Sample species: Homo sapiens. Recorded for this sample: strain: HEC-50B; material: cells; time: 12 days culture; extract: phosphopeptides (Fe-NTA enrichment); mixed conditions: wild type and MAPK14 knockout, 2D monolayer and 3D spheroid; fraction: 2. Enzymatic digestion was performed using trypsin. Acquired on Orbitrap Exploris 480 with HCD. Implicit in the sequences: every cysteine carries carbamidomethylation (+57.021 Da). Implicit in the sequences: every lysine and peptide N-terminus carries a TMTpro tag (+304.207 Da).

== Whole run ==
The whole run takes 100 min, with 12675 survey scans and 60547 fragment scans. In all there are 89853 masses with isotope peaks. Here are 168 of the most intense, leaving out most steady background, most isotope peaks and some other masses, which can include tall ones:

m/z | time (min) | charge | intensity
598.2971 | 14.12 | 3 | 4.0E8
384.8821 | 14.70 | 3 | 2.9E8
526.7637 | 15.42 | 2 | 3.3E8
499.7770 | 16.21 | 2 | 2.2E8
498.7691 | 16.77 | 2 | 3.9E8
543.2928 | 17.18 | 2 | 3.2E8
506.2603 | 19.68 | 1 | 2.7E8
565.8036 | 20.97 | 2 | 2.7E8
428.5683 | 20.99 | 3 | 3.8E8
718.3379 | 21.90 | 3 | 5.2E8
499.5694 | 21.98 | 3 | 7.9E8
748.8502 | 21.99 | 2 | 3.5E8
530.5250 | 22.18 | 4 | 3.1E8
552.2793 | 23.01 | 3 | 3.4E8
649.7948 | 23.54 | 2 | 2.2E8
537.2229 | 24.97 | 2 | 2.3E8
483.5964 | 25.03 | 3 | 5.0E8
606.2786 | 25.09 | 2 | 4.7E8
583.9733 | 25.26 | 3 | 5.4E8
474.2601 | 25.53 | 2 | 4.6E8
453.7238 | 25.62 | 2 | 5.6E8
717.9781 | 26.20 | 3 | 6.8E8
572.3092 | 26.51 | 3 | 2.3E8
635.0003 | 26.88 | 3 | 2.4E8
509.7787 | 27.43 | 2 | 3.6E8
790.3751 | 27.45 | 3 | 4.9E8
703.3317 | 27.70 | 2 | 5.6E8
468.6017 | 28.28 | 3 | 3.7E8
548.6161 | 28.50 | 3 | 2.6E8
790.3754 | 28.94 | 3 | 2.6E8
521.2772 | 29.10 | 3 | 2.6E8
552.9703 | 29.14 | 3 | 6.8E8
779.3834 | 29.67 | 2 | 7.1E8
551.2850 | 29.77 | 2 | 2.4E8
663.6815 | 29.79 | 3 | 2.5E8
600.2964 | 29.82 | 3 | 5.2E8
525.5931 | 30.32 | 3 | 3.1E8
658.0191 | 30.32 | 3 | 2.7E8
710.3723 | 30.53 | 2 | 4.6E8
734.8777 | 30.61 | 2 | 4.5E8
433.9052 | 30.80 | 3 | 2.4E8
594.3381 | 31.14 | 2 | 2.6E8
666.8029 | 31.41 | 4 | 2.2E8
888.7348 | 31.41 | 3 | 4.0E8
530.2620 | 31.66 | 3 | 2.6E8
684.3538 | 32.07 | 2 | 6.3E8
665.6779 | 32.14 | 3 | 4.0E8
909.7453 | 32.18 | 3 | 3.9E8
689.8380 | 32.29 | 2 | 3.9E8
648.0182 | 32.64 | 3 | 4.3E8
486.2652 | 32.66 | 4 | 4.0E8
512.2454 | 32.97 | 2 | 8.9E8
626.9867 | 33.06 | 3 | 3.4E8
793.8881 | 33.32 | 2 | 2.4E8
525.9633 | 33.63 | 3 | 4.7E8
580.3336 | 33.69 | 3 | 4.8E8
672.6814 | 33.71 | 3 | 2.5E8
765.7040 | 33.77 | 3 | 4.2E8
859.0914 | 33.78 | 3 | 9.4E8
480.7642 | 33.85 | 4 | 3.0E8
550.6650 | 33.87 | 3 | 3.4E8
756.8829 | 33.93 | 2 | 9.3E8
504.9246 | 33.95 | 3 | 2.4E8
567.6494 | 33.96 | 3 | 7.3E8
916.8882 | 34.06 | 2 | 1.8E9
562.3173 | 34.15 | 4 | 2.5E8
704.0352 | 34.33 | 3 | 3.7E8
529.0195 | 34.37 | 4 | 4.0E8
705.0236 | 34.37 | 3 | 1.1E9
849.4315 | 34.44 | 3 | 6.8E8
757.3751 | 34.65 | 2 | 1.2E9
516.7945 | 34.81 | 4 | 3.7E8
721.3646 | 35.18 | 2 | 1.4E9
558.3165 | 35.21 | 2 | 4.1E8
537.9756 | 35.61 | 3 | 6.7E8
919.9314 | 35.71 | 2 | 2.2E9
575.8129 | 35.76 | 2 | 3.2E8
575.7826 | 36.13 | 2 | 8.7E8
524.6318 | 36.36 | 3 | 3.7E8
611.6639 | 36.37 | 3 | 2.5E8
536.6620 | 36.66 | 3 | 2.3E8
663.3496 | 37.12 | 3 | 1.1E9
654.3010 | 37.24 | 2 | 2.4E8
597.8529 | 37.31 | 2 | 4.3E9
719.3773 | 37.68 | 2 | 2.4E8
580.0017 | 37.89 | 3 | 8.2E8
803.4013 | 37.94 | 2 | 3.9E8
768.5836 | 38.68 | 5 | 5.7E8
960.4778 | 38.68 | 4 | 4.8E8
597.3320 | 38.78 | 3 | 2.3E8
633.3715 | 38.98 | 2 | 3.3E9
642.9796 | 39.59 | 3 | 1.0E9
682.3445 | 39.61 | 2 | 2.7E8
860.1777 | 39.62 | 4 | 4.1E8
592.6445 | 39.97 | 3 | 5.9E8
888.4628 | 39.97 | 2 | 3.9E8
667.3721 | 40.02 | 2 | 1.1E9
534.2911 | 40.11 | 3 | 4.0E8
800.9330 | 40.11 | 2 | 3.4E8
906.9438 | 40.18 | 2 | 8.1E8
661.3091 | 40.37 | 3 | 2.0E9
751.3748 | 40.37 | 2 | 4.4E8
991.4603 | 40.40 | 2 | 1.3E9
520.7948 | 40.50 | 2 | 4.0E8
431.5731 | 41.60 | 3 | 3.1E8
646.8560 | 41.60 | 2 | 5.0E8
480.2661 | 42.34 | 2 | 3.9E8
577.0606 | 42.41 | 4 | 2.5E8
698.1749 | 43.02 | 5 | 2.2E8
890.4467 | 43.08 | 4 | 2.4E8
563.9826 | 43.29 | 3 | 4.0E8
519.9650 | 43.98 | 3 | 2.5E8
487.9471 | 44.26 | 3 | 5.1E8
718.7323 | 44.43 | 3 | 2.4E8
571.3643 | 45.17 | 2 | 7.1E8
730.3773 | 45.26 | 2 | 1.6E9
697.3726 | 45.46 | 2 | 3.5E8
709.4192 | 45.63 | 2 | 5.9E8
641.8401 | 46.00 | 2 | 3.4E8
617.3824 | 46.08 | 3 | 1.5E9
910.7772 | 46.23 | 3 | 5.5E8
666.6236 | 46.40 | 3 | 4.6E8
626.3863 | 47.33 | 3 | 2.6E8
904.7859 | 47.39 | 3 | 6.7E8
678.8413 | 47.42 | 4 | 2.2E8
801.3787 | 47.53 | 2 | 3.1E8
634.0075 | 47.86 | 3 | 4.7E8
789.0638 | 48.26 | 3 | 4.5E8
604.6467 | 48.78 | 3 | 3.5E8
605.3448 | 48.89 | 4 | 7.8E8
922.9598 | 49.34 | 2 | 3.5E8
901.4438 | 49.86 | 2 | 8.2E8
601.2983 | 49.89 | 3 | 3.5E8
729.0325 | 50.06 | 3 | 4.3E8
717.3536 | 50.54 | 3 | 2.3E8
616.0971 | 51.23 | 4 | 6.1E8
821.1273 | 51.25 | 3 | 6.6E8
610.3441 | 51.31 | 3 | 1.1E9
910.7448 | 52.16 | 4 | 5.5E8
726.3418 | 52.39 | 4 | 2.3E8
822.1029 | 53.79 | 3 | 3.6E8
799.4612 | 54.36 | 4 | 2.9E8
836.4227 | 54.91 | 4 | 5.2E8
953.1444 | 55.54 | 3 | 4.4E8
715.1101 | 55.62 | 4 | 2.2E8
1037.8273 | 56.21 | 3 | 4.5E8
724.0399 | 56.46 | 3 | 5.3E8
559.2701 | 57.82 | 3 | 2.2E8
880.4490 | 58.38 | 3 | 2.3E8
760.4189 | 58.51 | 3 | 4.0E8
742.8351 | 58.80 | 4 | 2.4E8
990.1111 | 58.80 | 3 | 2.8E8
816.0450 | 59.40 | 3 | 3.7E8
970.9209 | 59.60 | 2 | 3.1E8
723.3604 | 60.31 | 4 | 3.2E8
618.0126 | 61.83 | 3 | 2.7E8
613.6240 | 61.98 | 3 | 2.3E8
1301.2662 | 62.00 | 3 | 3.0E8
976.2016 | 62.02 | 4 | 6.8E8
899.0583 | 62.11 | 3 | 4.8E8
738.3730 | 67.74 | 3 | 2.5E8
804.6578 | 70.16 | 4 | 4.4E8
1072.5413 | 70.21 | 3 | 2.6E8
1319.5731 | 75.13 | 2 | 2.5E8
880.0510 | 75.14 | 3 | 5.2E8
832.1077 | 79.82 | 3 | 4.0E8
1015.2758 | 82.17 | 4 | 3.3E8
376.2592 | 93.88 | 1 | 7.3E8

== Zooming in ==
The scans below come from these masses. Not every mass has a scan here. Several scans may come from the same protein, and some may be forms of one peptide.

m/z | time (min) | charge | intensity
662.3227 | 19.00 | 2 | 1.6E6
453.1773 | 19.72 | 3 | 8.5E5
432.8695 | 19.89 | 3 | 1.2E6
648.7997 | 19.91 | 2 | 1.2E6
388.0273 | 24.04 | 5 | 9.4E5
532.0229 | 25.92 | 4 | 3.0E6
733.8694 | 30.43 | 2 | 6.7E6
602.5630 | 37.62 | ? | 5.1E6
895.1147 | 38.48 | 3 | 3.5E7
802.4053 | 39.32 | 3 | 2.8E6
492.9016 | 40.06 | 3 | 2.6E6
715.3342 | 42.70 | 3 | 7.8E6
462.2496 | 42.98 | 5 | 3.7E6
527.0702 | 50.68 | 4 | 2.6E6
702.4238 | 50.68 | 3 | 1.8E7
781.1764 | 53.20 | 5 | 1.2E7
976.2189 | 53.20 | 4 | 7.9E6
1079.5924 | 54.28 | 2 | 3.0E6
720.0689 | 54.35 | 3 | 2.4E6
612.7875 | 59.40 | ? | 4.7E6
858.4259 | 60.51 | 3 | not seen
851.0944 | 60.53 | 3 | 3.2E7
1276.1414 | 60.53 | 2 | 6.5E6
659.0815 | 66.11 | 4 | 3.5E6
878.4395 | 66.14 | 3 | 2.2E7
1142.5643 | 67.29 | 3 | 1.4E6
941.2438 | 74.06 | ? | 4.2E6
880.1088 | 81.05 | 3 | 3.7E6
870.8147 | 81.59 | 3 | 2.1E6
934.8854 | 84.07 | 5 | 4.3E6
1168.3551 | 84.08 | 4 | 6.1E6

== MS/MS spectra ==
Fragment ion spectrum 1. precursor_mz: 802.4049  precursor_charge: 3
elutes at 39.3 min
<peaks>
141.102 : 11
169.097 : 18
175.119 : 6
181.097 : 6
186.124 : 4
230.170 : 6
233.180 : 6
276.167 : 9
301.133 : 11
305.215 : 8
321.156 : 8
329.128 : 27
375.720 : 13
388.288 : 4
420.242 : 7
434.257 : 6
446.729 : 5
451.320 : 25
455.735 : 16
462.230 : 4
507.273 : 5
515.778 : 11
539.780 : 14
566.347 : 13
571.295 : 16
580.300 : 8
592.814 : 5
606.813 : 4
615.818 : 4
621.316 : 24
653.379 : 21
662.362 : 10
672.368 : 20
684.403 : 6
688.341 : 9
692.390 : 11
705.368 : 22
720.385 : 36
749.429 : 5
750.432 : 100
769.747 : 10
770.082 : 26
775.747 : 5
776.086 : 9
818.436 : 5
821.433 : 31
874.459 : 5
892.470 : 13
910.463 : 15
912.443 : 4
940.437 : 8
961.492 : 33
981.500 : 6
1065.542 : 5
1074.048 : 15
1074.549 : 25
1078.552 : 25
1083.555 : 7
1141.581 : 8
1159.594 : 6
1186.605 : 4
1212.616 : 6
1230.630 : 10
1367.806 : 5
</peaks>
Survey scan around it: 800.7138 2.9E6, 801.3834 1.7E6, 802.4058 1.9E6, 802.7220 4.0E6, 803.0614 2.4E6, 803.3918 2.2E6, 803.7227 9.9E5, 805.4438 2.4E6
Assignment: EATSSCPPKS(ph)PLGETR
Estimated confidence: 90%
Fragment matches: 175.12 = y1; 276.17 = y2; 305.22 = whole tag; 434.26 = b1; 462.23 = y4; 672.37 = y6; 684.40 = y10-H3PO4 2+; 769.75 = prec-H3PO4 3+; 770.08 = prec-H3PO4 3+ M+1; 818.44 = b10-H3PO4 2+; 912.44 = a6; 940.44 = b6; 1367.81 = y10-H3PO4

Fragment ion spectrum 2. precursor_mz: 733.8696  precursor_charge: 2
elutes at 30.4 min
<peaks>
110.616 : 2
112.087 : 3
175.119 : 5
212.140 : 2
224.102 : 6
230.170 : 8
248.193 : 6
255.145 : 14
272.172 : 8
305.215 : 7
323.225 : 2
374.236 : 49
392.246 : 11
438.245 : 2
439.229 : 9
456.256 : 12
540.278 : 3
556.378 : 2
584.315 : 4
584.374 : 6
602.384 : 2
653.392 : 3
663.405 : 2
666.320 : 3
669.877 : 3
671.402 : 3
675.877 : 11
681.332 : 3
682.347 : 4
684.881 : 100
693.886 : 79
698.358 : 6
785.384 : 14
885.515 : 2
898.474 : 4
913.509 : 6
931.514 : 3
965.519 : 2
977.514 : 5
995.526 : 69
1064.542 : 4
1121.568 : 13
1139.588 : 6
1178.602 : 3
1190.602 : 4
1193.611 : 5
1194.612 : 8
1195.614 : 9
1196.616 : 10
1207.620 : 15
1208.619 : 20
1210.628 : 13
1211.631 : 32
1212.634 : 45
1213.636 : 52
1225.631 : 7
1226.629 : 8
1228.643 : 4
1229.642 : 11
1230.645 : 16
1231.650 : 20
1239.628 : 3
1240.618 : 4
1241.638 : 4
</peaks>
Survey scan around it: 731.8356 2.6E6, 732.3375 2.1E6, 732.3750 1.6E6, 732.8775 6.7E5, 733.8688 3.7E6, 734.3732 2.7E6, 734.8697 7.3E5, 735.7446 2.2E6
Assignment: S(ph)PISNQPSPR
Estimated confidence: 99%
Fragment matches: 112.09 = imm(R-NH3); 175.12 = y1; 255.15 = y2-NH3; 272.17 = y2; 305.22 = whole tag; 438.25 = y4-H2O; 439.23 = y4-NH3; 456.26 = y4; 540.28 = PISNQ internal; 584.32 = y5; 584.37 = b3-H3PO4; 671.40 = b4-H3PO4; 681.33 = y6-NH3; 682.35 = b3; 684.88 = prec-H3PO4 2+; 698.36 = y6; 785.38 = y7; 898.47 = y8; 913.51 = b6-H3PO4; 977.51 = y9-H2O; 995.53 = y9

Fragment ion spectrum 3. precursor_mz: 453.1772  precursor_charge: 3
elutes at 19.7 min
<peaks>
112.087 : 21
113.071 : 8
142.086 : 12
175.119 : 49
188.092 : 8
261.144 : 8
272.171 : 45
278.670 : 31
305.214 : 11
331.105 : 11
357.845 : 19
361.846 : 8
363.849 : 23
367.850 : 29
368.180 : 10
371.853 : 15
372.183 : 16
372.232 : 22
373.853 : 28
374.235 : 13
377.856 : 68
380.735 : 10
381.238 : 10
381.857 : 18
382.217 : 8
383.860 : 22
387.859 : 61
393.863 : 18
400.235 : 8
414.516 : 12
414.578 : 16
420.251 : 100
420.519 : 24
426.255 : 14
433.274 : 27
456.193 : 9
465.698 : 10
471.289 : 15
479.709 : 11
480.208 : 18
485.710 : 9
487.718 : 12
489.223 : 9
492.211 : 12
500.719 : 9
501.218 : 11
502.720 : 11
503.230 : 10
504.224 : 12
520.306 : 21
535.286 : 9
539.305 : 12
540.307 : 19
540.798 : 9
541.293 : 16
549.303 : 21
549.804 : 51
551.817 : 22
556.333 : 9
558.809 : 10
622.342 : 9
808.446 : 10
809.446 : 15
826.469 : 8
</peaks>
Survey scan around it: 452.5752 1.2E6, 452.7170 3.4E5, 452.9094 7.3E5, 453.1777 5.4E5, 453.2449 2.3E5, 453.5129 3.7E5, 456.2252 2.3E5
Assignment: unknown

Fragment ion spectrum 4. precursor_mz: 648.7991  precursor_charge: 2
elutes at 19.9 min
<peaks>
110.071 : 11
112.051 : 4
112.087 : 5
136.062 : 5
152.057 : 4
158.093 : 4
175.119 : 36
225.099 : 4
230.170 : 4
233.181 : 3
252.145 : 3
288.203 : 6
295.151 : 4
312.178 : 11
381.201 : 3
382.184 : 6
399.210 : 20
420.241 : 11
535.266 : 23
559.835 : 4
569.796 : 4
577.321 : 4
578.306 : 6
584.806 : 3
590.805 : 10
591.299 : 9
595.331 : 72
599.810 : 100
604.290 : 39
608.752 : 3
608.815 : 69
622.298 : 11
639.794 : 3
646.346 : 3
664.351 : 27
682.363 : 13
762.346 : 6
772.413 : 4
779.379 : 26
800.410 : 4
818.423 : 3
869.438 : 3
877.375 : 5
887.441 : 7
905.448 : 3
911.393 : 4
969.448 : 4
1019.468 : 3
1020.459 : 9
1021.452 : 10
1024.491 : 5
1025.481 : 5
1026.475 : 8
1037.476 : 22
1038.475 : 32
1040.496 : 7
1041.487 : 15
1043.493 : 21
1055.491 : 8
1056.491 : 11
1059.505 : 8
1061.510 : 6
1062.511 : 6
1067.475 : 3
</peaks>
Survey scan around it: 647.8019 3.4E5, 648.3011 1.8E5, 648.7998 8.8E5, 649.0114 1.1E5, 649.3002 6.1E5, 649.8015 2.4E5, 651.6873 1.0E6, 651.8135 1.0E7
Assignment: DDS(ph)PVSHR
Estimated confidence: 99%
Fragment matches: 110.07 = imm(H); 112.09 = imm(R-NH3); 158.09 = y1-NH3; 175.12 = y1; 225.10 = SH internal; 295.15 = y2-NH3; 312.18 = y2; 381.20 = y3-H2O; 382.18 = y3-NH3; 399.21 = y3; 420.24 = b1; 535.27 = b2; 577.32 = y5-H2O; 578.31 = y5-NH3; 595.33 = y5; 599.81 = prec-H3PO4 2+; 604.29 = b3-H3PO4; 639.79 = prec-H2O 2+; 664.35 = y6-H3PO4; 779.38 = y7-H3PO4; 800.41 = b5-H3PO4; 887.44 = b6-H3PO4

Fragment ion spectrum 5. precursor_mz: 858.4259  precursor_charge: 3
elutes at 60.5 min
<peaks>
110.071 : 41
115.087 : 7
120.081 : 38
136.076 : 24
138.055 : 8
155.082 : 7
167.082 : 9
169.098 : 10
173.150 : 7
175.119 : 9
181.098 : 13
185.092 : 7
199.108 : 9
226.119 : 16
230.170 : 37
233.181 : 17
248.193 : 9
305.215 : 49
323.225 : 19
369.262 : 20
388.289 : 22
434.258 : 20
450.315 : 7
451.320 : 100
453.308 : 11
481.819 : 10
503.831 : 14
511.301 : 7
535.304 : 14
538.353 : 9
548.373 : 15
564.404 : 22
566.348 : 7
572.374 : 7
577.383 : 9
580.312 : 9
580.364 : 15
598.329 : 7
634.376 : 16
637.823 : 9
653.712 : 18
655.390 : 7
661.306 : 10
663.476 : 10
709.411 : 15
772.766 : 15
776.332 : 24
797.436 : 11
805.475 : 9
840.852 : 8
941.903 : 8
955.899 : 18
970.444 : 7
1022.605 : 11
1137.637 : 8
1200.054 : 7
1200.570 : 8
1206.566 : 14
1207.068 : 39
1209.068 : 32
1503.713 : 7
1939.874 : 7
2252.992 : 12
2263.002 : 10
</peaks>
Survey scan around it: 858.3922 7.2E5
Assignment: ETVYCLNDDDETEVLK and a sodium ion in place of a proton (+21.982 Da), position not fixed by the fragments
Estimated confidence: 90%
Fragment matches: 136.08 = imm(Y); 305.22 = whole tag; 434.26 = b1; 451.32 = y1; 535.30 = b2; 564.40 = y2; 580.31 = y7 2+; 634.38 = b3; 637.82 = y8 2+; 663.48 = y3; 797.44 = b4; 970.44 = y13 2+; 1022.61 = y6; 1503.71 = y10; 1939.87 = y13

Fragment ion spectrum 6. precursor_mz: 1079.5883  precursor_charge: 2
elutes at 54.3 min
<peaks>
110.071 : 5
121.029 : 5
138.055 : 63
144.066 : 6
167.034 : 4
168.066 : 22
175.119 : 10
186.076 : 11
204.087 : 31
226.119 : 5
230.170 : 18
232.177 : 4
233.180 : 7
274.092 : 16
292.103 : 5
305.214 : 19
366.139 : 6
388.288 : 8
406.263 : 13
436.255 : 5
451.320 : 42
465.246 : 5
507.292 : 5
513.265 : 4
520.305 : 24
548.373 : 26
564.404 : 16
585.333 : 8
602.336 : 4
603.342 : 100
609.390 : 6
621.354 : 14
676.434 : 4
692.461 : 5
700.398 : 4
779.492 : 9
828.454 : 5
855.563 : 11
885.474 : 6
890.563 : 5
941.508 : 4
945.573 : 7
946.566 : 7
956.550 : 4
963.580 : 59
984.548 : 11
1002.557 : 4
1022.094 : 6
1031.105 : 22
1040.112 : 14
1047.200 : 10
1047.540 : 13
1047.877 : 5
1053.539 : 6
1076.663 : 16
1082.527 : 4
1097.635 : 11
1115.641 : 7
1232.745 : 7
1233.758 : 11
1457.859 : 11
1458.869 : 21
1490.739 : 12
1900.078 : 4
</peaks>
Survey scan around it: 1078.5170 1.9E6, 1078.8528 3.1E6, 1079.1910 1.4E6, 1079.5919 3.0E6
Assignment: TNT(ph)PQGVLPSSQLK
Estimated confidence: 99%
Fragment matches: 226.12 = PQ internal; 305.21 = whole tag; 406.26 = b1; 451.32 = y1; 513.27 = PSSQL internal; 520.31 = b2; 564.40 = y2; 603.34 = b3-H3PO4; 692.46 = y3; 700.40 = b4-H3PO4; 779.49 = y4; 828.45 = b5-H3PO4; 885.47 = b6-H3PO4; 945.57 = y6-H2O; 963.58 = y6; 984.55 = b7-H3PO4; 1076.66 = y7; 1082.53 = b7; 1097.64 = b8-H3PO4; 1232.75 = y9; 1233.76 = y9 M+1; 1457.86 = y11

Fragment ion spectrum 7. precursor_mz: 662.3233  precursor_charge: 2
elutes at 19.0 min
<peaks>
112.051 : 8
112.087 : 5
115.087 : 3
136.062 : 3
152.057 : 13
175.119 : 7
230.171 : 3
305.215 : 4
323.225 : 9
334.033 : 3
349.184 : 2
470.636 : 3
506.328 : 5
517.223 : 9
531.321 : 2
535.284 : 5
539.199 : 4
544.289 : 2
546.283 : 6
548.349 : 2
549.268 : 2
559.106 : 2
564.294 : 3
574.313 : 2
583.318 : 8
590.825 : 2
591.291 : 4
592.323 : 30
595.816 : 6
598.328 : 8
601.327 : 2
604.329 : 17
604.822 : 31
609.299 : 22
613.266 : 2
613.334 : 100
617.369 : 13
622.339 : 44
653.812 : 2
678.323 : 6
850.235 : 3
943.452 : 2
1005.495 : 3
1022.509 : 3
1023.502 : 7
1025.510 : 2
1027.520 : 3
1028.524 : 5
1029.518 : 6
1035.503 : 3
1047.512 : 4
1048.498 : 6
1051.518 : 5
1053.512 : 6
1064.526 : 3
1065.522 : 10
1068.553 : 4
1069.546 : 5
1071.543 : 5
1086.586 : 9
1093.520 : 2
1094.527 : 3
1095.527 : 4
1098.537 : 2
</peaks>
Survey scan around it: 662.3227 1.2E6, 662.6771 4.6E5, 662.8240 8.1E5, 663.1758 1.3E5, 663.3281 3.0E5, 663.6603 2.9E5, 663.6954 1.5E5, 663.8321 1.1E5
Assignment: SRS(ph)PYSSR
Estimated confidence: 50%
Fragment matches: 112.09 = imm(R-NH3); 175.12 = y1; 305.22 = whole tag; 349.18 = y3; 531.32 = b2-NH3; 548.35 = b2; 591.29 = y5-H2O; 609.30 = y5; 613.33 = prec-H3PO4 2+; 617.37 = b3-H3PO4; 653.81 = prec-NH3 2+; 678.32 = y6-H3PO4

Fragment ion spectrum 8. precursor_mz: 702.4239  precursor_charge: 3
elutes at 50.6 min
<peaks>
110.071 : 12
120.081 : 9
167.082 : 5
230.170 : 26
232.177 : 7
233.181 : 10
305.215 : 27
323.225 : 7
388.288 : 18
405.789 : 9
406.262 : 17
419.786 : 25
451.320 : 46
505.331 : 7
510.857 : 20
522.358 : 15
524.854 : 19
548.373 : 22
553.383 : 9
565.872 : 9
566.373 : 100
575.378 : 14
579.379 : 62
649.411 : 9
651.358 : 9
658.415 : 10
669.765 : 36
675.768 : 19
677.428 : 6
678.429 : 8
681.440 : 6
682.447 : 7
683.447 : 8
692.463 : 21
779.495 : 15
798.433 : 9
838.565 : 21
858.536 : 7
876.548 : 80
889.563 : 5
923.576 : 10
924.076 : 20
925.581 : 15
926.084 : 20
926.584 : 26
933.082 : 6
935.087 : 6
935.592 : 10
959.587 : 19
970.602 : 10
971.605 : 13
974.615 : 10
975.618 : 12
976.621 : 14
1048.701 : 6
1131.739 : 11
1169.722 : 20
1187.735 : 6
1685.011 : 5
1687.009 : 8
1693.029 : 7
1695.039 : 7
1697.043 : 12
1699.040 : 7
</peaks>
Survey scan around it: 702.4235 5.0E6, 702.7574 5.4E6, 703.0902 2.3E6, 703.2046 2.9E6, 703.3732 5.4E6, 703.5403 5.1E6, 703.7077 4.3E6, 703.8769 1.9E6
Assignment: TKPLT(ph)PSIGAK
Estimated confidence: 99%
Fragment matches: 305.22 = whole tag; 406.26 = b1; 419.79 = b2 2+; 451.32 = y1; 505.33 = y2-NH3; 522.36 = y2; 524.85 = b4 2+; 566.37 = b5-H3PO4 2+; 579.38 = y3; 658.42 = b7-H3PO4 2+; 669.77 = prec-H3PO4 3+; 692.46 = y4; 779.50 = y5; 838.57 = b2; 858.54 = y6-H2O; 876.55 = y6; 959.59 = y7-H3PO4; 1048.70 = b4; 1131.74 = b5-H3PO4; 1169.72 = y9-H3PO4

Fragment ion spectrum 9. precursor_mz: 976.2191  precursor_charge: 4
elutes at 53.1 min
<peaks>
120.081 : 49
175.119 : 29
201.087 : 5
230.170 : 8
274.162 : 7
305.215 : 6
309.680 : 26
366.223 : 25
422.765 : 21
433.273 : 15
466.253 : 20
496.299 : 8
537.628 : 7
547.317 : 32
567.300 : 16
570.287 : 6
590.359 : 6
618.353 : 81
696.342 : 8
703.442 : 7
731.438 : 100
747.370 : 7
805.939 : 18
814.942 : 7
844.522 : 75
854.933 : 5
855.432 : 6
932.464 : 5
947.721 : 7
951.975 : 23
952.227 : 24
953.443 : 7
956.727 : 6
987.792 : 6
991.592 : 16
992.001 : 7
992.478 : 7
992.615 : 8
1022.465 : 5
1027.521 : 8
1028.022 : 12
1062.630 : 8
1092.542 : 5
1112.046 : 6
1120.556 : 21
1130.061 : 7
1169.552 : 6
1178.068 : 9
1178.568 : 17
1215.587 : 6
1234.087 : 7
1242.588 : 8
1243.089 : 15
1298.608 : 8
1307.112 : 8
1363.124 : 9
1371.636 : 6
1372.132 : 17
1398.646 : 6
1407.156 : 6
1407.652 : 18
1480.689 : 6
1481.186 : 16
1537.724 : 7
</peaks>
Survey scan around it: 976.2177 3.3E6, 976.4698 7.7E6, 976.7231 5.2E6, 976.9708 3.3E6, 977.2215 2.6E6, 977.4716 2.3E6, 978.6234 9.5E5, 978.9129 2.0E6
Assignment: QNALLFAEEEDGEAGAEDKRS(ph)QEETPGHR
Estimated confidence: 99%
Fragment matches: 120.08 = imm(F); 175.12 = y1; 201.09 = AE internal; 305.22 = whole tag; 433.27 = b1; 466.25 = y4; 547.32 = b2; 567.30 = y5; 570.29 = y11 3+; 590.36 = a3; 618.35 = b3; 696.34 = y6; 703.44 = a4; 731.44 = b4; 805.94 = y11-H3PO4 2+; 844.52 = b5; 854.93 = y11 2+; 855.43 = y11 2+ M+1; 953.44 = y8; 991.59 = b6; 992.00 = y15-H3PO4 2+; 1022.47 = y9-H3PO4; 1027.52 = y16-H3PO4 2+; 1028.02 = y16-H3PO4 2+ M+1; 1062.63 = b7; 1120.56 = y18-H3PO4 2+; 1169.55 = y18 2+; 1178.07 = y19-H3PO4 2+; 1178.57 = b26 3+; 1242.59 = y20-H3PO4 2+; 1243.09 = y20-H3PO4 2+ M+1; 1307.11 = y21-H3PO4 2+; 1371.64 = y22-H3PO4 2+; 1372.13 = y22-H3PO4 2+ M+1; 1407.16 = y23-H3PO4 2+; 1407.65 = y23-H3PO4 2+ M+1; 1480.69 = y24-H3PO4 2+; 1481.19 = y24-H3PO4 2+ M+1

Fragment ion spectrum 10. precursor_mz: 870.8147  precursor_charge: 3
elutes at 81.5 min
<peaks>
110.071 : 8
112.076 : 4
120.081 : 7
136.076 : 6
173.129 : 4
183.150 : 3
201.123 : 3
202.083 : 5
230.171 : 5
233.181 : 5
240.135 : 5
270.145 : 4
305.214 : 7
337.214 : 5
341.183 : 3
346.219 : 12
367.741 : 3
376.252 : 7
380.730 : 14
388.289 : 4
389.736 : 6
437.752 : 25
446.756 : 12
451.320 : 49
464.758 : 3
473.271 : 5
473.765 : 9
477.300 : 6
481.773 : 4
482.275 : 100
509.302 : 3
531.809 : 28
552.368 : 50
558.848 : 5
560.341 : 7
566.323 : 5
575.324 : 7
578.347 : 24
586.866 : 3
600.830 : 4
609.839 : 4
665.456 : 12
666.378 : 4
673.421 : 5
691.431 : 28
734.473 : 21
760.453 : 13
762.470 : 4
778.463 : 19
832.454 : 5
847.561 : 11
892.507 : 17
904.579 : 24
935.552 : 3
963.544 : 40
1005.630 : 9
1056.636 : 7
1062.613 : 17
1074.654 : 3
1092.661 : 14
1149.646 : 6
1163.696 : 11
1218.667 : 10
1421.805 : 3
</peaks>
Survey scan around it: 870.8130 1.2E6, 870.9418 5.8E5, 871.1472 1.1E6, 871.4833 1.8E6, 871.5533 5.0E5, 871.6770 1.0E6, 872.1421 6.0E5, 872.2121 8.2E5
Assignment: ATTLSNAVSSLASTGLS(ph)LTK
Estimated confidence: 99%
Fragment matches: 173.13 = LS-CO internal; 201.12 = LS internal; 202.08 = SN internal; 305.21 = whole tag; 367.74 = y4-H3PO4 2+; 376.25 = b1; 451.32 = y1; 464.76 = y5-NH3 2+; 473.27 = y5 2+; 477.30 = b2; 552.37 = y2; 560.34 = b3-H2O; 578.35 = b3; 665.46 = y3; 673.42 = b4-H2O; 691.43 = b4; 734.47 = y4-H3PO4; 760.45 = b5-H2O; 778.46 = b5; 832.45 = y4; 847.56 = y5-H3PO4; 892.51 = b6; 904.58 = y6-H3PO4; 935.55 = a7; 963.54 = b7; 1005.63 = y7-H3PO4; 1062.61 = b8; 1092.66 = y8-H3PO4; 1149.65 = b9; 1163.70 = y9-H3PO4; 1218.67 = b10-H2O

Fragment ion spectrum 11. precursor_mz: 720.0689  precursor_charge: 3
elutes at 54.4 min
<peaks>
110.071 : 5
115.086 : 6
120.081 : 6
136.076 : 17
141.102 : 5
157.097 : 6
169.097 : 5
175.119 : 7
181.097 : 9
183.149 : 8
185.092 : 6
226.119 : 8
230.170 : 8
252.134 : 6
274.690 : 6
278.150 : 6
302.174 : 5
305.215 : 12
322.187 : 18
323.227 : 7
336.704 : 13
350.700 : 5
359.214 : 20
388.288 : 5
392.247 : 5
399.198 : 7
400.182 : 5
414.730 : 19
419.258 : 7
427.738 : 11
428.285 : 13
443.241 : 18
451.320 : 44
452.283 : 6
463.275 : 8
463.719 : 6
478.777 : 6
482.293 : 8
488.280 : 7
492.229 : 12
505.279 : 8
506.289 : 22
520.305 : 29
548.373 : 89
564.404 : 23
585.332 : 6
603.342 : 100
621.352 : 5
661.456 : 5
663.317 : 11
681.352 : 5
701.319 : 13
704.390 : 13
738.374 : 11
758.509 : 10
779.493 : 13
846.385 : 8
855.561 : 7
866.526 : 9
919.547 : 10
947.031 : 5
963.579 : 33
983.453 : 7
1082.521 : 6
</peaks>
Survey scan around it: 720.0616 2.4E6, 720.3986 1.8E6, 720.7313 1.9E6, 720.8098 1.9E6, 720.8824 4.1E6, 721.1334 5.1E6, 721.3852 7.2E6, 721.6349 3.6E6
The same neutral mass as scan 6, at another charge and at about the same time. Recurring here: scan 6's b2, b7, y1, y2, y4 and y6.
Assignment: TNT(ph)PQGVLPSSQLK
Estimated confidence: 90%
Fragment matches: 305.22 = whole tag; 400.18 = PSSQ internal; 451.32 = y1; 482.29 = y6 2+; 520.31 = b2; 564.40 = y2; 603.34 = b3-H3PO4; 701.32 = b3; 779.49 = y4; 866.53 = y5; 963.58 = y6; 983.45 = b6; 1082.52 = b7

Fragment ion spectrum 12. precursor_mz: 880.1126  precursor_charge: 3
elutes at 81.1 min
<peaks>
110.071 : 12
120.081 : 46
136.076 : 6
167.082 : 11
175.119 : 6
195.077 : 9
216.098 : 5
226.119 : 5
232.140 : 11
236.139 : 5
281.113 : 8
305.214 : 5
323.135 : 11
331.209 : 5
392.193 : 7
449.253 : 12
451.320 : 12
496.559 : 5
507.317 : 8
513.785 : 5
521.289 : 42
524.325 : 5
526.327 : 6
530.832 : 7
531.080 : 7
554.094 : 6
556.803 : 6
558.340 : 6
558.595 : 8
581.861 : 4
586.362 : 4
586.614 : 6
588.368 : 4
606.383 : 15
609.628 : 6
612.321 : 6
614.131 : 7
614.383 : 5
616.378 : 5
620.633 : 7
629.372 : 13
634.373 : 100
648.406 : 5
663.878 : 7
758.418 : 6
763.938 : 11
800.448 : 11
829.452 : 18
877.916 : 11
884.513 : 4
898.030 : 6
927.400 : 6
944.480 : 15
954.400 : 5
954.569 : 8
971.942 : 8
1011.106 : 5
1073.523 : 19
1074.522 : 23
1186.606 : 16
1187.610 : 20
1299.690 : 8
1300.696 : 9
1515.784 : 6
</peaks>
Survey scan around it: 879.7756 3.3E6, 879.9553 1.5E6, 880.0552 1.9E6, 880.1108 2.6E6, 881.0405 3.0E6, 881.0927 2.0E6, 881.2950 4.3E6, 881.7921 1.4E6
Assignment: SEIPS(ph)PQSQLLEDAEANLVGR at M+1
Estimated confidence: 98%
Fragment matches: 175.12 = y1; 216.10 = QS internal; 226.12 = PQ internal; 232.14 = y2; 305.21 = whole tag; 331.21 = y3; 521.29 = b2; 558.34 = y5; 606.38 = a3; 629.37 = y6; 634.37 = b3; 758.42 = y7; 800.45 = b5-H3PO4; 829.45 = y8; 944.48 = y9; 1073.52 = y10; 1074.52 = y10 M+1; 1186.61 = y11; 1187.61 = y11 M+1; 1299.69 = y12; 1300.70 = y12 M+1

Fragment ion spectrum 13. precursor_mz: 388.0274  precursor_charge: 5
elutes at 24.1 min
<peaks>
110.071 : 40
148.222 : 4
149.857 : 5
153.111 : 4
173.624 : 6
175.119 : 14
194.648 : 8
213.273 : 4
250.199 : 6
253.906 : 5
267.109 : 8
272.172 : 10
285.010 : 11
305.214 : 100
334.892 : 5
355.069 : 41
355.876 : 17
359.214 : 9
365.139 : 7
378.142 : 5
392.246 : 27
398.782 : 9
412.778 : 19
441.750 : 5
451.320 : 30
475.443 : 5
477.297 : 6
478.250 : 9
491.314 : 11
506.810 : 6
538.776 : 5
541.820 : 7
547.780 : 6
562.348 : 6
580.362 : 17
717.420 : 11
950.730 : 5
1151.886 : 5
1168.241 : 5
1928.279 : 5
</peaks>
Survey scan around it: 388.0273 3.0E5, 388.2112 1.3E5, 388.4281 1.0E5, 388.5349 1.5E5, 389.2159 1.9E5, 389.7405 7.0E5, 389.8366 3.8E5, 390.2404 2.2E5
Assignment: SKEEHHEK
Estimated confidence: 99%
Fragment matches: 110.07 = imm(H); 305.21 = whole tag; 359.21 = y3 2+; 392.25 = b1; 412.78 = b2 2+; 451.32 = y1; 477.30 = b3 2+; 541.82 = b4 2+; 547.78 = y6-H2O 2+; 562.35 = y2-H2O; 580.36 = y2; 717.42 = y3

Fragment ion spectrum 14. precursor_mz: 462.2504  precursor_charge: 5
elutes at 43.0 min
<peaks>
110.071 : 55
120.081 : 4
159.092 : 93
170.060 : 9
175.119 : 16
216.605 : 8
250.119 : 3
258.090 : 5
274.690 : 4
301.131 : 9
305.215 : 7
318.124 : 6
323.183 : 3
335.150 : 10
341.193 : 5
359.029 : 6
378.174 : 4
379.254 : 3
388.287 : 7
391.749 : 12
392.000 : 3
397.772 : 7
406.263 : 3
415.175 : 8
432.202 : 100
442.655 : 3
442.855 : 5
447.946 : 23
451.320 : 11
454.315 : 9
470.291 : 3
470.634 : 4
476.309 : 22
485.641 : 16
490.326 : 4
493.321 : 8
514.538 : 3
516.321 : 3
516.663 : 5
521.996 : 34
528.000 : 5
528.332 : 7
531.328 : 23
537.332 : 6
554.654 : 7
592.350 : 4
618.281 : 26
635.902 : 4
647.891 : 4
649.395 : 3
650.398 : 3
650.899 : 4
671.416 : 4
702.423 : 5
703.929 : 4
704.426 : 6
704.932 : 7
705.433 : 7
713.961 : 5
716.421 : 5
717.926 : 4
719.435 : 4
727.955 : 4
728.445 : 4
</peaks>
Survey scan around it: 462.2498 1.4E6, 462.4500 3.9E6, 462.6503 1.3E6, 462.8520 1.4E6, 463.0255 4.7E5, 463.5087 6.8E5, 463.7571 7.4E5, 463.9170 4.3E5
Assignment: KIERHS(ph)IHWPCR
Estimated confidence: 99%
Fragment matches: 110.07 = imm(H); 159.09 = imm(W); 175.12 = y1; 216.61 = y3 2+; 258.09 = PC internal; 301.13 = y4-NH3 2+; 305.22 = whole tag; 318.12 = y2-NH3; 335.15 = y2; 378.17 = y5 2+; 379.25 = b4 3+; 415.18 = y3-NH3; 432.20 = y3; 442.66 = prec-H3PO4 5+; 442.86 = prec-H3PO4 5+ M+1; 490.33 = b3 2+; 618.28 = y4; 671.42 = b6-H3PO4 2+; 727.96 = b7-H3PO4 2+

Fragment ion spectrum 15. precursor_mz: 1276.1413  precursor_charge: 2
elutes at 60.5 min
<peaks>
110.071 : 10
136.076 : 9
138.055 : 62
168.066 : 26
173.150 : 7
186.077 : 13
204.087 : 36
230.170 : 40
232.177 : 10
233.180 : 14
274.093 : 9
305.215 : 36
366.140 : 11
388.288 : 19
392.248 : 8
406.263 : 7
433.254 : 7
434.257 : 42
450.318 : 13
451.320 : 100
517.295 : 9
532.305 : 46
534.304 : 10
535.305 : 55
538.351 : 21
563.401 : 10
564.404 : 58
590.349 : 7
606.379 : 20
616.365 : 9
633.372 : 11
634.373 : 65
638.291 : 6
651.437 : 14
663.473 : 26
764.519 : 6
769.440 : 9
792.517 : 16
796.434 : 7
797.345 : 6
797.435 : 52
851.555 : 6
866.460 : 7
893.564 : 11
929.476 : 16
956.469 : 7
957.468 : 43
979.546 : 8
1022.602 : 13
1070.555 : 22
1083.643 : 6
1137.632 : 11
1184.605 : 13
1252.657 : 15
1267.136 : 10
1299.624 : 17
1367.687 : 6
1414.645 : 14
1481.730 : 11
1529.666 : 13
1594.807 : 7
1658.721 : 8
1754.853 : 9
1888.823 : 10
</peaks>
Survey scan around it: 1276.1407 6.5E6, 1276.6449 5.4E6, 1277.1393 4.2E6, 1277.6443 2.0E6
Against scan 5, this peptide measures about 21.99 Da lighter. Shared peaks include that scan's b1, b2, b3, b4, y1, y2, y3 and y6. Moved by the same mass: that scan's y10 to 1481.73.
Assignment: ETVYCLNDDDETEVLK
Estimated confidence: 99%
Fragment matches: 136.08 = imm(Y); 305.22 = whole tag; 406.26 = a1; 434.26 = b1; 451.32 = y1; 517.30 = b2-H2O; 535.31 = b2; 564.40 = y2; 606.38 = a3; 616.37 = b3-H2O; 634.37 = b3; 663.47 = y3; 769.44 = a4; 792.52 = y4; 797.44 = b4; 893.56 = y5; 929.48 = a5; 957.47 = b5; 1022.60 = y6; 1070.56 = b6; 1137.63 = y7; 1184.61 = b7; 1252.66 = y8; 1267.14 = prec-H2O 2+; 1299.62 = b8; 1367.69 = y9; 1414.65 = b9; 1481.73 = y10; 1529.67 = b10; 1594.81 = y11; 1658.72 = b11; 1754.85 = y12; 1888.82 = b13

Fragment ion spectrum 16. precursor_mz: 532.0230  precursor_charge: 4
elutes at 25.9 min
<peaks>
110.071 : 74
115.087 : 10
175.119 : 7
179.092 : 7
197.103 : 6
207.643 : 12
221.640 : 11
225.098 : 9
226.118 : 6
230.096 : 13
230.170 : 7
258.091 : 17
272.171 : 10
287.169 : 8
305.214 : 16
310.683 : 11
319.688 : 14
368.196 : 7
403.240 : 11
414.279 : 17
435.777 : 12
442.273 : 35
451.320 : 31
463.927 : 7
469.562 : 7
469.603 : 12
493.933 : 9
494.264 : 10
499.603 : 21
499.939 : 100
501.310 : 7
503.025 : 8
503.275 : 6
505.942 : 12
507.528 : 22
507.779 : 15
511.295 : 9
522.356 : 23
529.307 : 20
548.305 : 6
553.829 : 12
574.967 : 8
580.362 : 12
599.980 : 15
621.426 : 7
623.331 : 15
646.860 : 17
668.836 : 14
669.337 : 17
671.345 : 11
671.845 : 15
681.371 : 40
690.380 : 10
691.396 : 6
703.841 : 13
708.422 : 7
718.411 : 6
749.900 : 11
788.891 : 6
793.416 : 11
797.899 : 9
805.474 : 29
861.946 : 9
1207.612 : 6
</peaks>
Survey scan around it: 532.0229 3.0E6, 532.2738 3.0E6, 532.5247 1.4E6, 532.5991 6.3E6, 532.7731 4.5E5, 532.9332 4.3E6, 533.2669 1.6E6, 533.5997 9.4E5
Assignment: HSHS(ph)GEERAEVAK
Estimated confidence: 98%
Fragment matches: 110.07 = imm(H); 221.64 = b1 2+; 305.21 = whole tag; 368.20 = b4-H3PO4 2+; 414.28 = a1; 442.27 = b1; 451.32 = y1; 501.31 = a2; 507.53 = prec-H3PO4 4+; 507.78 = prec-H3PO4 4+ M+1; 511.30 = b2-H2O; 522.36 = y2; 529.31 = b2; 553.83 = y7 2+; 621.43 = y3; 646.86 = y9 2+; 681.37 = y10-H3PO4 2+; 703.84 = b10-H3PO4 2+; 749.90 = y11-H3PO4 2+; 788.89 = b12-H3PO4 2+; 793.42 = y12-H3PO4 2+

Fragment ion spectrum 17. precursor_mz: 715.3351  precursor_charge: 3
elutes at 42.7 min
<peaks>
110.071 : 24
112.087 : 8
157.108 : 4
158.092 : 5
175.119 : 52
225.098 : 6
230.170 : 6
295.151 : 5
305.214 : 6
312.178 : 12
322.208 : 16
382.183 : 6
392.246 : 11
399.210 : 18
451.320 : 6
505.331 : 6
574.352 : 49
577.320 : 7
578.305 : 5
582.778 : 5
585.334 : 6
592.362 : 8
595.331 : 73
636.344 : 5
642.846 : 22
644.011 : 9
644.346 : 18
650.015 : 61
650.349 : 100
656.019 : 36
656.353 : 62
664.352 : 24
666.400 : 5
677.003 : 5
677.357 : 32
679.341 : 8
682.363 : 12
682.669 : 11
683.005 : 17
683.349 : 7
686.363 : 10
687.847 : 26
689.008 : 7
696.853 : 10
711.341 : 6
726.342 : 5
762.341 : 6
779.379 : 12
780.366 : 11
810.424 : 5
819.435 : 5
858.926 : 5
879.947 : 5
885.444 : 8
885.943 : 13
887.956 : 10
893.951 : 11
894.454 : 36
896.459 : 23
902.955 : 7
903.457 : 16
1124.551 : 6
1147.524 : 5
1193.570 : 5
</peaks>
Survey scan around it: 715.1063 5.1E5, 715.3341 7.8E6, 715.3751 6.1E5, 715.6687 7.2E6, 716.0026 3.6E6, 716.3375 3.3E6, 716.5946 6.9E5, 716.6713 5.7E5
Compared with scan 4, this peptide measures about 847.40 Da heavier. The peaks in common include scan 4's y1, y2, y3 and y5.
Assignment: SLS(ph)PLGGRDDS(ph)PVSHR
Estimated confidence: 99%
Fragment matches: 110.07 = imm(H); 112.09 = imm(R-NH3); 157.11 = y1-H2O; 158.09 = y1-NH3; 175.12 = y1; 295.15 = y2-NH3; 305.21 = whole tag; 312.18 = y2; 382.18 = y3-NH3; 392.25 = b1; 399.21 = y3; 505.33 = b2; 574.35 = b3-H3PO4; 577.32 = y5-H2O; 578.31 = y5-NH3; 582.78 = y11-H3PO4 2+; 585.33 = b9-H3PO4 2+; 595.33 = y5; 642.85 = b10-H3PO4 2+; 664.35 = y6-H3PO4; 682.67 = prec-H3PO4 3+; 683.01 = prec-H3PO4 3+ M+1; 687.85 = y13-H3PO4 2+; 726.34 = b11-H3PO4 2+; 779.38 = y7-H3PO4

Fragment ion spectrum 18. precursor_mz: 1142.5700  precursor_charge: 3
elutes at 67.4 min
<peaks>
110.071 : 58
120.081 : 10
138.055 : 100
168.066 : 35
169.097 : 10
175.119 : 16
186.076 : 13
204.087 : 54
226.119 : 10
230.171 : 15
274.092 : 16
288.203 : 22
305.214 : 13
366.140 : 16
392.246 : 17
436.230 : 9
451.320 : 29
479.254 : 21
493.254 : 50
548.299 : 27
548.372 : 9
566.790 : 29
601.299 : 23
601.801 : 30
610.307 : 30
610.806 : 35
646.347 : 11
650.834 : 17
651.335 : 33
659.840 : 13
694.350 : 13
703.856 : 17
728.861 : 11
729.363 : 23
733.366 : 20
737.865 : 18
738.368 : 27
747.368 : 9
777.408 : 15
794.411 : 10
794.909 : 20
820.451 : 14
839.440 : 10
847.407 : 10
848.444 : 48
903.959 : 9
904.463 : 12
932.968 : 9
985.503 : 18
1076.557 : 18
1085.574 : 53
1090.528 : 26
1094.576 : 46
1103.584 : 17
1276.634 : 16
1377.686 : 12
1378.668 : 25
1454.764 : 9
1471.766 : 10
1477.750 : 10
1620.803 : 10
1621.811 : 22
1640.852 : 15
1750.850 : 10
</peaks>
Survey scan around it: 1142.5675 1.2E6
Assignment: TEQGGAHFSVSSLAEGSVTSVGSVNPAENFR
Estimated confidence: 90%
Fragment matches: 110.07 = imm(H); 120.08 = imm(F); 169.10 = PA internal; 175.12 = y1; 305.21 = whole tag; 436.23 = y3; 493.25 = b7 2+; 566.79 = b8 2+; 601.30 = b9-H2O 2+; 601.80 = b9-H2O 2+ M+1; 610.31 = b9 2+; 610.81 = b9 2+ M+1; 650.83 = b10-H2O 2+; 659.84 = b10 2+; 694.35 = b11-H2O 2+; 733.37 = y6; 737.87 = b12-H2O 2+; 738.37 = b12-H2O 2+ M+1; 777.41 = b5; 794.41 = b13-H2O 2+; 794.91 = b13-NH3 2+; 820.45 = a6; 847.41 = y7; 848.44 = b6; 985.50 = b7; 1090.53 = y10; 1276.63 = y12; 1377.69 = y13; 1620.80 = y16

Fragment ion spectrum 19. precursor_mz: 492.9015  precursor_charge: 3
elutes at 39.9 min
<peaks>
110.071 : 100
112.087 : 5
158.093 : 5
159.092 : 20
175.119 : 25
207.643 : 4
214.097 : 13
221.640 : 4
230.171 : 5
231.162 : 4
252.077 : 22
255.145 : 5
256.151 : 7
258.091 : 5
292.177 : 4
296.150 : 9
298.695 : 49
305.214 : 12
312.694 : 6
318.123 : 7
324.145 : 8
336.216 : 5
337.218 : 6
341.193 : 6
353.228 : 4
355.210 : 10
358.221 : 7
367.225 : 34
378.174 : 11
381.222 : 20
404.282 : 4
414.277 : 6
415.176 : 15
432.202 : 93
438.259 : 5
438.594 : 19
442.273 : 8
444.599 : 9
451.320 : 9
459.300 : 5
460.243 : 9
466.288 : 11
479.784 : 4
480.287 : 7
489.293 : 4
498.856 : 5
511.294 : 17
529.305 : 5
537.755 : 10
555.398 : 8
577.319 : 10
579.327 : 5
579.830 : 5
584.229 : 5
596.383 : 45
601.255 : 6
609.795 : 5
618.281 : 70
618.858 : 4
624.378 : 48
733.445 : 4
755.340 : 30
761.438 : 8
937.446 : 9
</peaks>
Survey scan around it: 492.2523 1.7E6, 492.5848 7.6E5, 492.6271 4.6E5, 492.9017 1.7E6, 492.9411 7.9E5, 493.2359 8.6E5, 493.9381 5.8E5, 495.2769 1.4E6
Relative to scan 14, this peptide measures about 830.53 Da lighter. Recurring here: scan 14's y1, y3, y4 and y5 2+.
Assignment: HS(ph)IHWPCR
Estimated confidence: 99%
Fragment matches: 110.07 = imm(H); 112.09 = imm(R-NH3); 158.09 = y1-NH3; 159.09 = imm(W); 175.12 = y1; 221.64 = b1 2+; 256.15 = b2-H3PO4 2+; 258.09 = PC internal; 296.15 = HW-CO internal; 305.21 = whole tag; 312.69 = b3-H3PO4 2+; 318.12 = y2-NH3; 324.15 = HW internal; 378.17 = y5 2+; 381.22 = b4-H3PO4 2+; 414.28 = a1; 415.18 = y3-NH3; 432.20 = y3; 442.27 = b1; 460.24 = prec-H3PO4 3+; 511.29 = b2-H3PO4; 601.26 = y4-NH3; 618.28 = y4; 624.38 = b3-H3PO4; 755.34 = y5; 761.44 = b4-H3PO4; 937.45 = y7-H3PO4

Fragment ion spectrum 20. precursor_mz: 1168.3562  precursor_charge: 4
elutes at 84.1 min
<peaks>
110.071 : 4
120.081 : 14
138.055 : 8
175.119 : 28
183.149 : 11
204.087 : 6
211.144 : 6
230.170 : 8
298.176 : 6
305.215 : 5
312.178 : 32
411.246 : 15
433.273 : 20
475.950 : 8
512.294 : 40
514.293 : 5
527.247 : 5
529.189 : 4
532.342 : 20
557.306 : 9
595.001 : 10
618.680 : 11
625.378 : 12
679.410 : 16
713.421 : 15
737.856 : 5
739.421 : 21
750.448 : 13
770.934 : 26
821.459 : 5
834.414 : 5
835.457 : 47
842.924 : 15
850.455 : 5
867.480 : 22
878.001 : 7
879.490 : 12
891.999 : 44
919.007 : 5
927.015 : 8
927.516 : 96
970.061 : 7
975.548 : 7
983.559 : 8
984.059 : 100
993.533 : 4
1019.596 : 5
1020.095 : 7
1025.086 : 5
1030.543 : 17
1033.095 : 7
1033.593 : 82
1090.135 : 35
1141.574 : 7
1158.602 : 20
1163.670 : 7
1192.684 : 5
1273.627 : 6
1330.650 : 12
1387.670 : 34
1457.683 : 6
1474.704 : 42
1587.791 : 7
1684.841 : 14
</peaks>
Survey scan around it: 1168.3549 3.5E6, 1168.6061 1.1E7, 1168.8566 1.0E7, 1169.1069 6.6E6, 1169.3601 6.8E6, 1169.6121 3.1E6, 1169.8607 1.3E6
Assignment: QVFAENKDEIALVLFGTDGTDNPLSGGDQYQNITVHR
Estimated confidence: 99%
Fragment matches: 110.07 = imm(H); 120.08 = imm(F); 175.12 = y1; 183.15 = PL-CO internal; 211.14 = PL internal; 298.18 = PLS internal; 305.22 = whole tag; 312.18 = y2; 411.25 = y3; 433.27 = b1; 512.29 = y4; 527.25 = PLSGGD internal; 532.34 = b2; 625.38 = y5; 679.41 = b3; 713.42 = b7 2+; 737.86 = y13 2+; 739.42 = y6; 750.45 = b4; 770.93 = b8 2+; 834.41 = y15-NH3 2+; 835.46 = b9 2+; 842.92 = y15 2+; 850.46 = y7-NH3; 867.48 = y7; 879.49 = b5; 892.00 = b10 2+; 919.01 = b11-NH3 2+; 927.52 = b11 2+; 975.55 = b12-NH3 2+; 984.06 = b12 2+; 993.53 = b6; 1025.09 = b13-NH3 2+; 1030.54 = y8; 1033.59 = b13 2+; 1090.14 = b14 2+; 1141.57 = y9-NH3; 1158.60 = y9; 1163.67 = b15 2+; 1273.63 = y10; 1330.65 = y11; 1387.67 = y12; 1457.68 = y13-NH3; 1474.70 = y13; 1587.79 = y14; 1684.84 = y15

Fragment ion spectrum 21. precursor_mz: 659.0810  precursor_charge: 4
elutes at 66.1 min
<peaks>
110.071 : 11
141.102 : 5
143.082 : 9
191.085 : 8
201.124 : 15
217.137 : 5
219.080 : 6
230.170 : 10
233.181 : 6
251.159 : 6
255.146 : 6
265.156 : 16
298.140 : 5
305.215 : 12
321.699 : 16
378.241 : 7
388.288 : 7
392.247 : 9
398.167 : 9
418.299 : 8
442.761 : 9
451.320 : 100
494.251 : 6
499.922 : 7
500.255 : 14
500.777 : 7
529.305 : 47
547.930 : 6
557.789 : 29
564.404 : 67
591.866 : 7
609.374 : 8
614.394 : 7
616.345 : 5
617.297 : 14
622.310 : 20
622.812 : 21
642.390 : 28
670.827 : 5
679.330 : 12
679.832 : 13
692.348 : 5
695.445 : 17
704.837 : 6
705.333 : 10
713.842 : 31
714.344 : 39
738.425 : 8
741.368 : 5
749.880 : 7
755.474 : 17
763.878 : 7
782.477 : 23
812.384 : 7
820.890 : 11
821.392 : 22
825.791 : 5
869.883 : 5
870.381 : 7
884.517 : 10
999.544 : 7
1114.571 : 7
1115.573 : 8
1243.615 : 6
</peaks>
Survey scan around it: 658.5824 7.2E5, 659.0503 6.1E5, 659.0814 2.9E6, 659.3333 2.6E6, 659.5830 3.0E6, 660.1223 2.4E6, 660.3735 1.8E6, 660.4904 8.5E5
Assignment: SHILEDDENS(ph)VDISMLK
Estimated confidence: 99%
Fragment matches: 110.07 = imm(H); 191.09 = SM-CO internal; 201.12 = IS internal; 219.08 = SM internal; 265.16 = b2 2+; 305.22 = whole tag; 321.70 = b3 2+; 378.24 = b4 2+; 392.25 = b1; 442.76 = b5 2+; 451.32 = y1; 529.31 = b2; 557.79 = b7 2+; 564.40 = y2; 614.39 = a3; 622.31 = b8 2+; 622.81 = b8 2+ M+1; 642.39 = b3; 679.33 = b9 2+; 679.83 = b9 2+ M+1; 695.45 = y3; 713.84 = b10-H3PO4 2+; 714.34 = b10-H3PO4 2+ M+1; 755.47 = b4; 782.48 = y4; 820.89 = b12-H3PO4 2+; 869.88 = b12 2+; 870.38 = b12 2+ M+1; 884.52 = b5; 999.54 = b6; 1114.57 = b7; 1115.57 = b7 M+1; 1243.62 = b8

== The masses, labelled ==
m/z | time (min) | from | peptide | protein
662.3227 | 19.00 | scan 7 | SRS(ph)PYSSR (uncertain) | CDK13, if the peptide is right
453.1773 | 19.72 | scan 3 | unassigned | -
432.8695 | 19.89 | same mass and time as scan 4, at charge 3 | DDS(ph)PVSHR | CDK13
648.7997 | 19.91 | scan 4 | DDS(ph)PVSHR | CDK13
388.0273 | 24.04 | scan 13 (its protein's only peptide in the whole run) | SKEEHHEK | MRPS28 (rests on one peptide)
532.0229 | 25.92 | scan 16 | HSHS(ph)GEERAEVAK | CDK13
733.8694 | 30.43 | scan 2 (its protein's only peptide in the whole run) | S(ph)PISNQPSPR | TAB3 (rests on one peptide)
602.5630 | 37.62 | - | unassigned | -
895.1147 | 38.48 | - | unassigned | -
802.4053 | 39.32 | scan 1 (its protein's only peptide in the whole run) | EATSSCPPKS(ph)PLGETR | HSH2D (rests on one peptide)
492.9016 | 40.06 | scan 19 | HS(ph)IHWPCR | XRCC5
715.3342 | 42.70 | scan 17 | SLS(ph)PLGGRDDS(ph)PVSHR | CDK13
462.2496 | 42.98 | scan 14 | KIERHS(ph)IHWPCR | XRCC5
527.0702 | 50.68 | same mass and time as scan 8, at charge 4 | TKPLT(ph)PSIGAK | CDK13
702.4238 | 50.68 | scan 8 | TKPLT(ph)PSIGAK | CDK13
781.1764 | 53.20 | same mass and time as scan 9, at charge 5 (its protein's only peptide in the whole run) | QNALLFAEEEDGEAGAEDKRS(ph)QEETPGHR | VGF (rests on one peptide)
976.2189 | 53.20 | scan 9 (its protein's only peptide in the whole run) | QNALLFAEEEDGEAGAEDKRS(ph)QEETPGHR | VGF (rests on one peptide)
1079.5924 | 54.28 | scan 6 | TNT(ph)PQGVLPSSQLK | CDK13
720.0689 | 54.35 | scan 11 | TNT(ph)PQGVLPSSQLK | CDK13
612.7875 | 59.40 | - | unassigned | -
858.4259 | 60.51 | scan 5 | ETVYCLNDDDETEVLK plus a sodium ion in place of a proton (+21.982 Da), site not determined | XRCC5
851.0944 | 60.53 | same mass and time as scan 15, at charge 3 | ETVYCLNDDDETEVLK | XRCC5
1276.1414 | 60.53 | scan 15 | ETVYCLNDDDETEVLK | XRCC5
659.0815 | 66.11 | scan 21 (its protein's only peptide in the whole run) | SHILEDDENS(ph)VDISMLK | WDHD1 (rests on one peptide)
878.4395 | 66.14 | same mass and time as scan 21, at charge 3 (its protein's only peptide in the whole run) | SHILEDDENS(ph)VDISMLK | WDHD1 (rests on one peptide)
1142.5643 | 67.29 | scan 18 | TEQGGAHFSVSSLAEGSVTSVGSVNPAENFR | XRCC5
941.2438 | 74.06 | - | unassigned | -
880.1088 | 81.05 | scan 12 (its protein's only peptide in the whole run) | SEIPS(ph)PQSQLLEDAEANLVGR at M+1 | PPP1R9A (rests on one peptide)
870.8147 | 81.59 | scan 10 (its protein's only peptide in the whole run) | ATTLSNAVSSLASTGLS(ph)LTK | PICALM (rests on one peptide)
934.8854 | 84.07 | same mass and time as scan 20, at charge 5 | QVFAENKDEIALVLFGTDGTDNPLSGGDQYQNITVHR | XRCC5
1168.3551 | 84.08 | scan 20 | QVFAENKDEIALVLFGTDGTDNPLSGGDQYQNITVHR | XRCC5

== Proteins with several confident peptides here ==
- Scans 4, 6, 8, 11, 16 and 17: 5 peptides of Cyclin-dependent kinase 13 (CDK13, Q14004). These scans cover residues 235-247, 315-330, 584-594 and 1056-1069 of its 1512 residues. Scan 7 may belong here too.
- Scans 5, 14, 15, 18, 19 and 20: 5 peptides of X-ray repair cross-complementing protein 5 (XRCC5, P13010). These scans cover residues 45-81, 239-250, 292-307 and 569-599 of its 732 residues.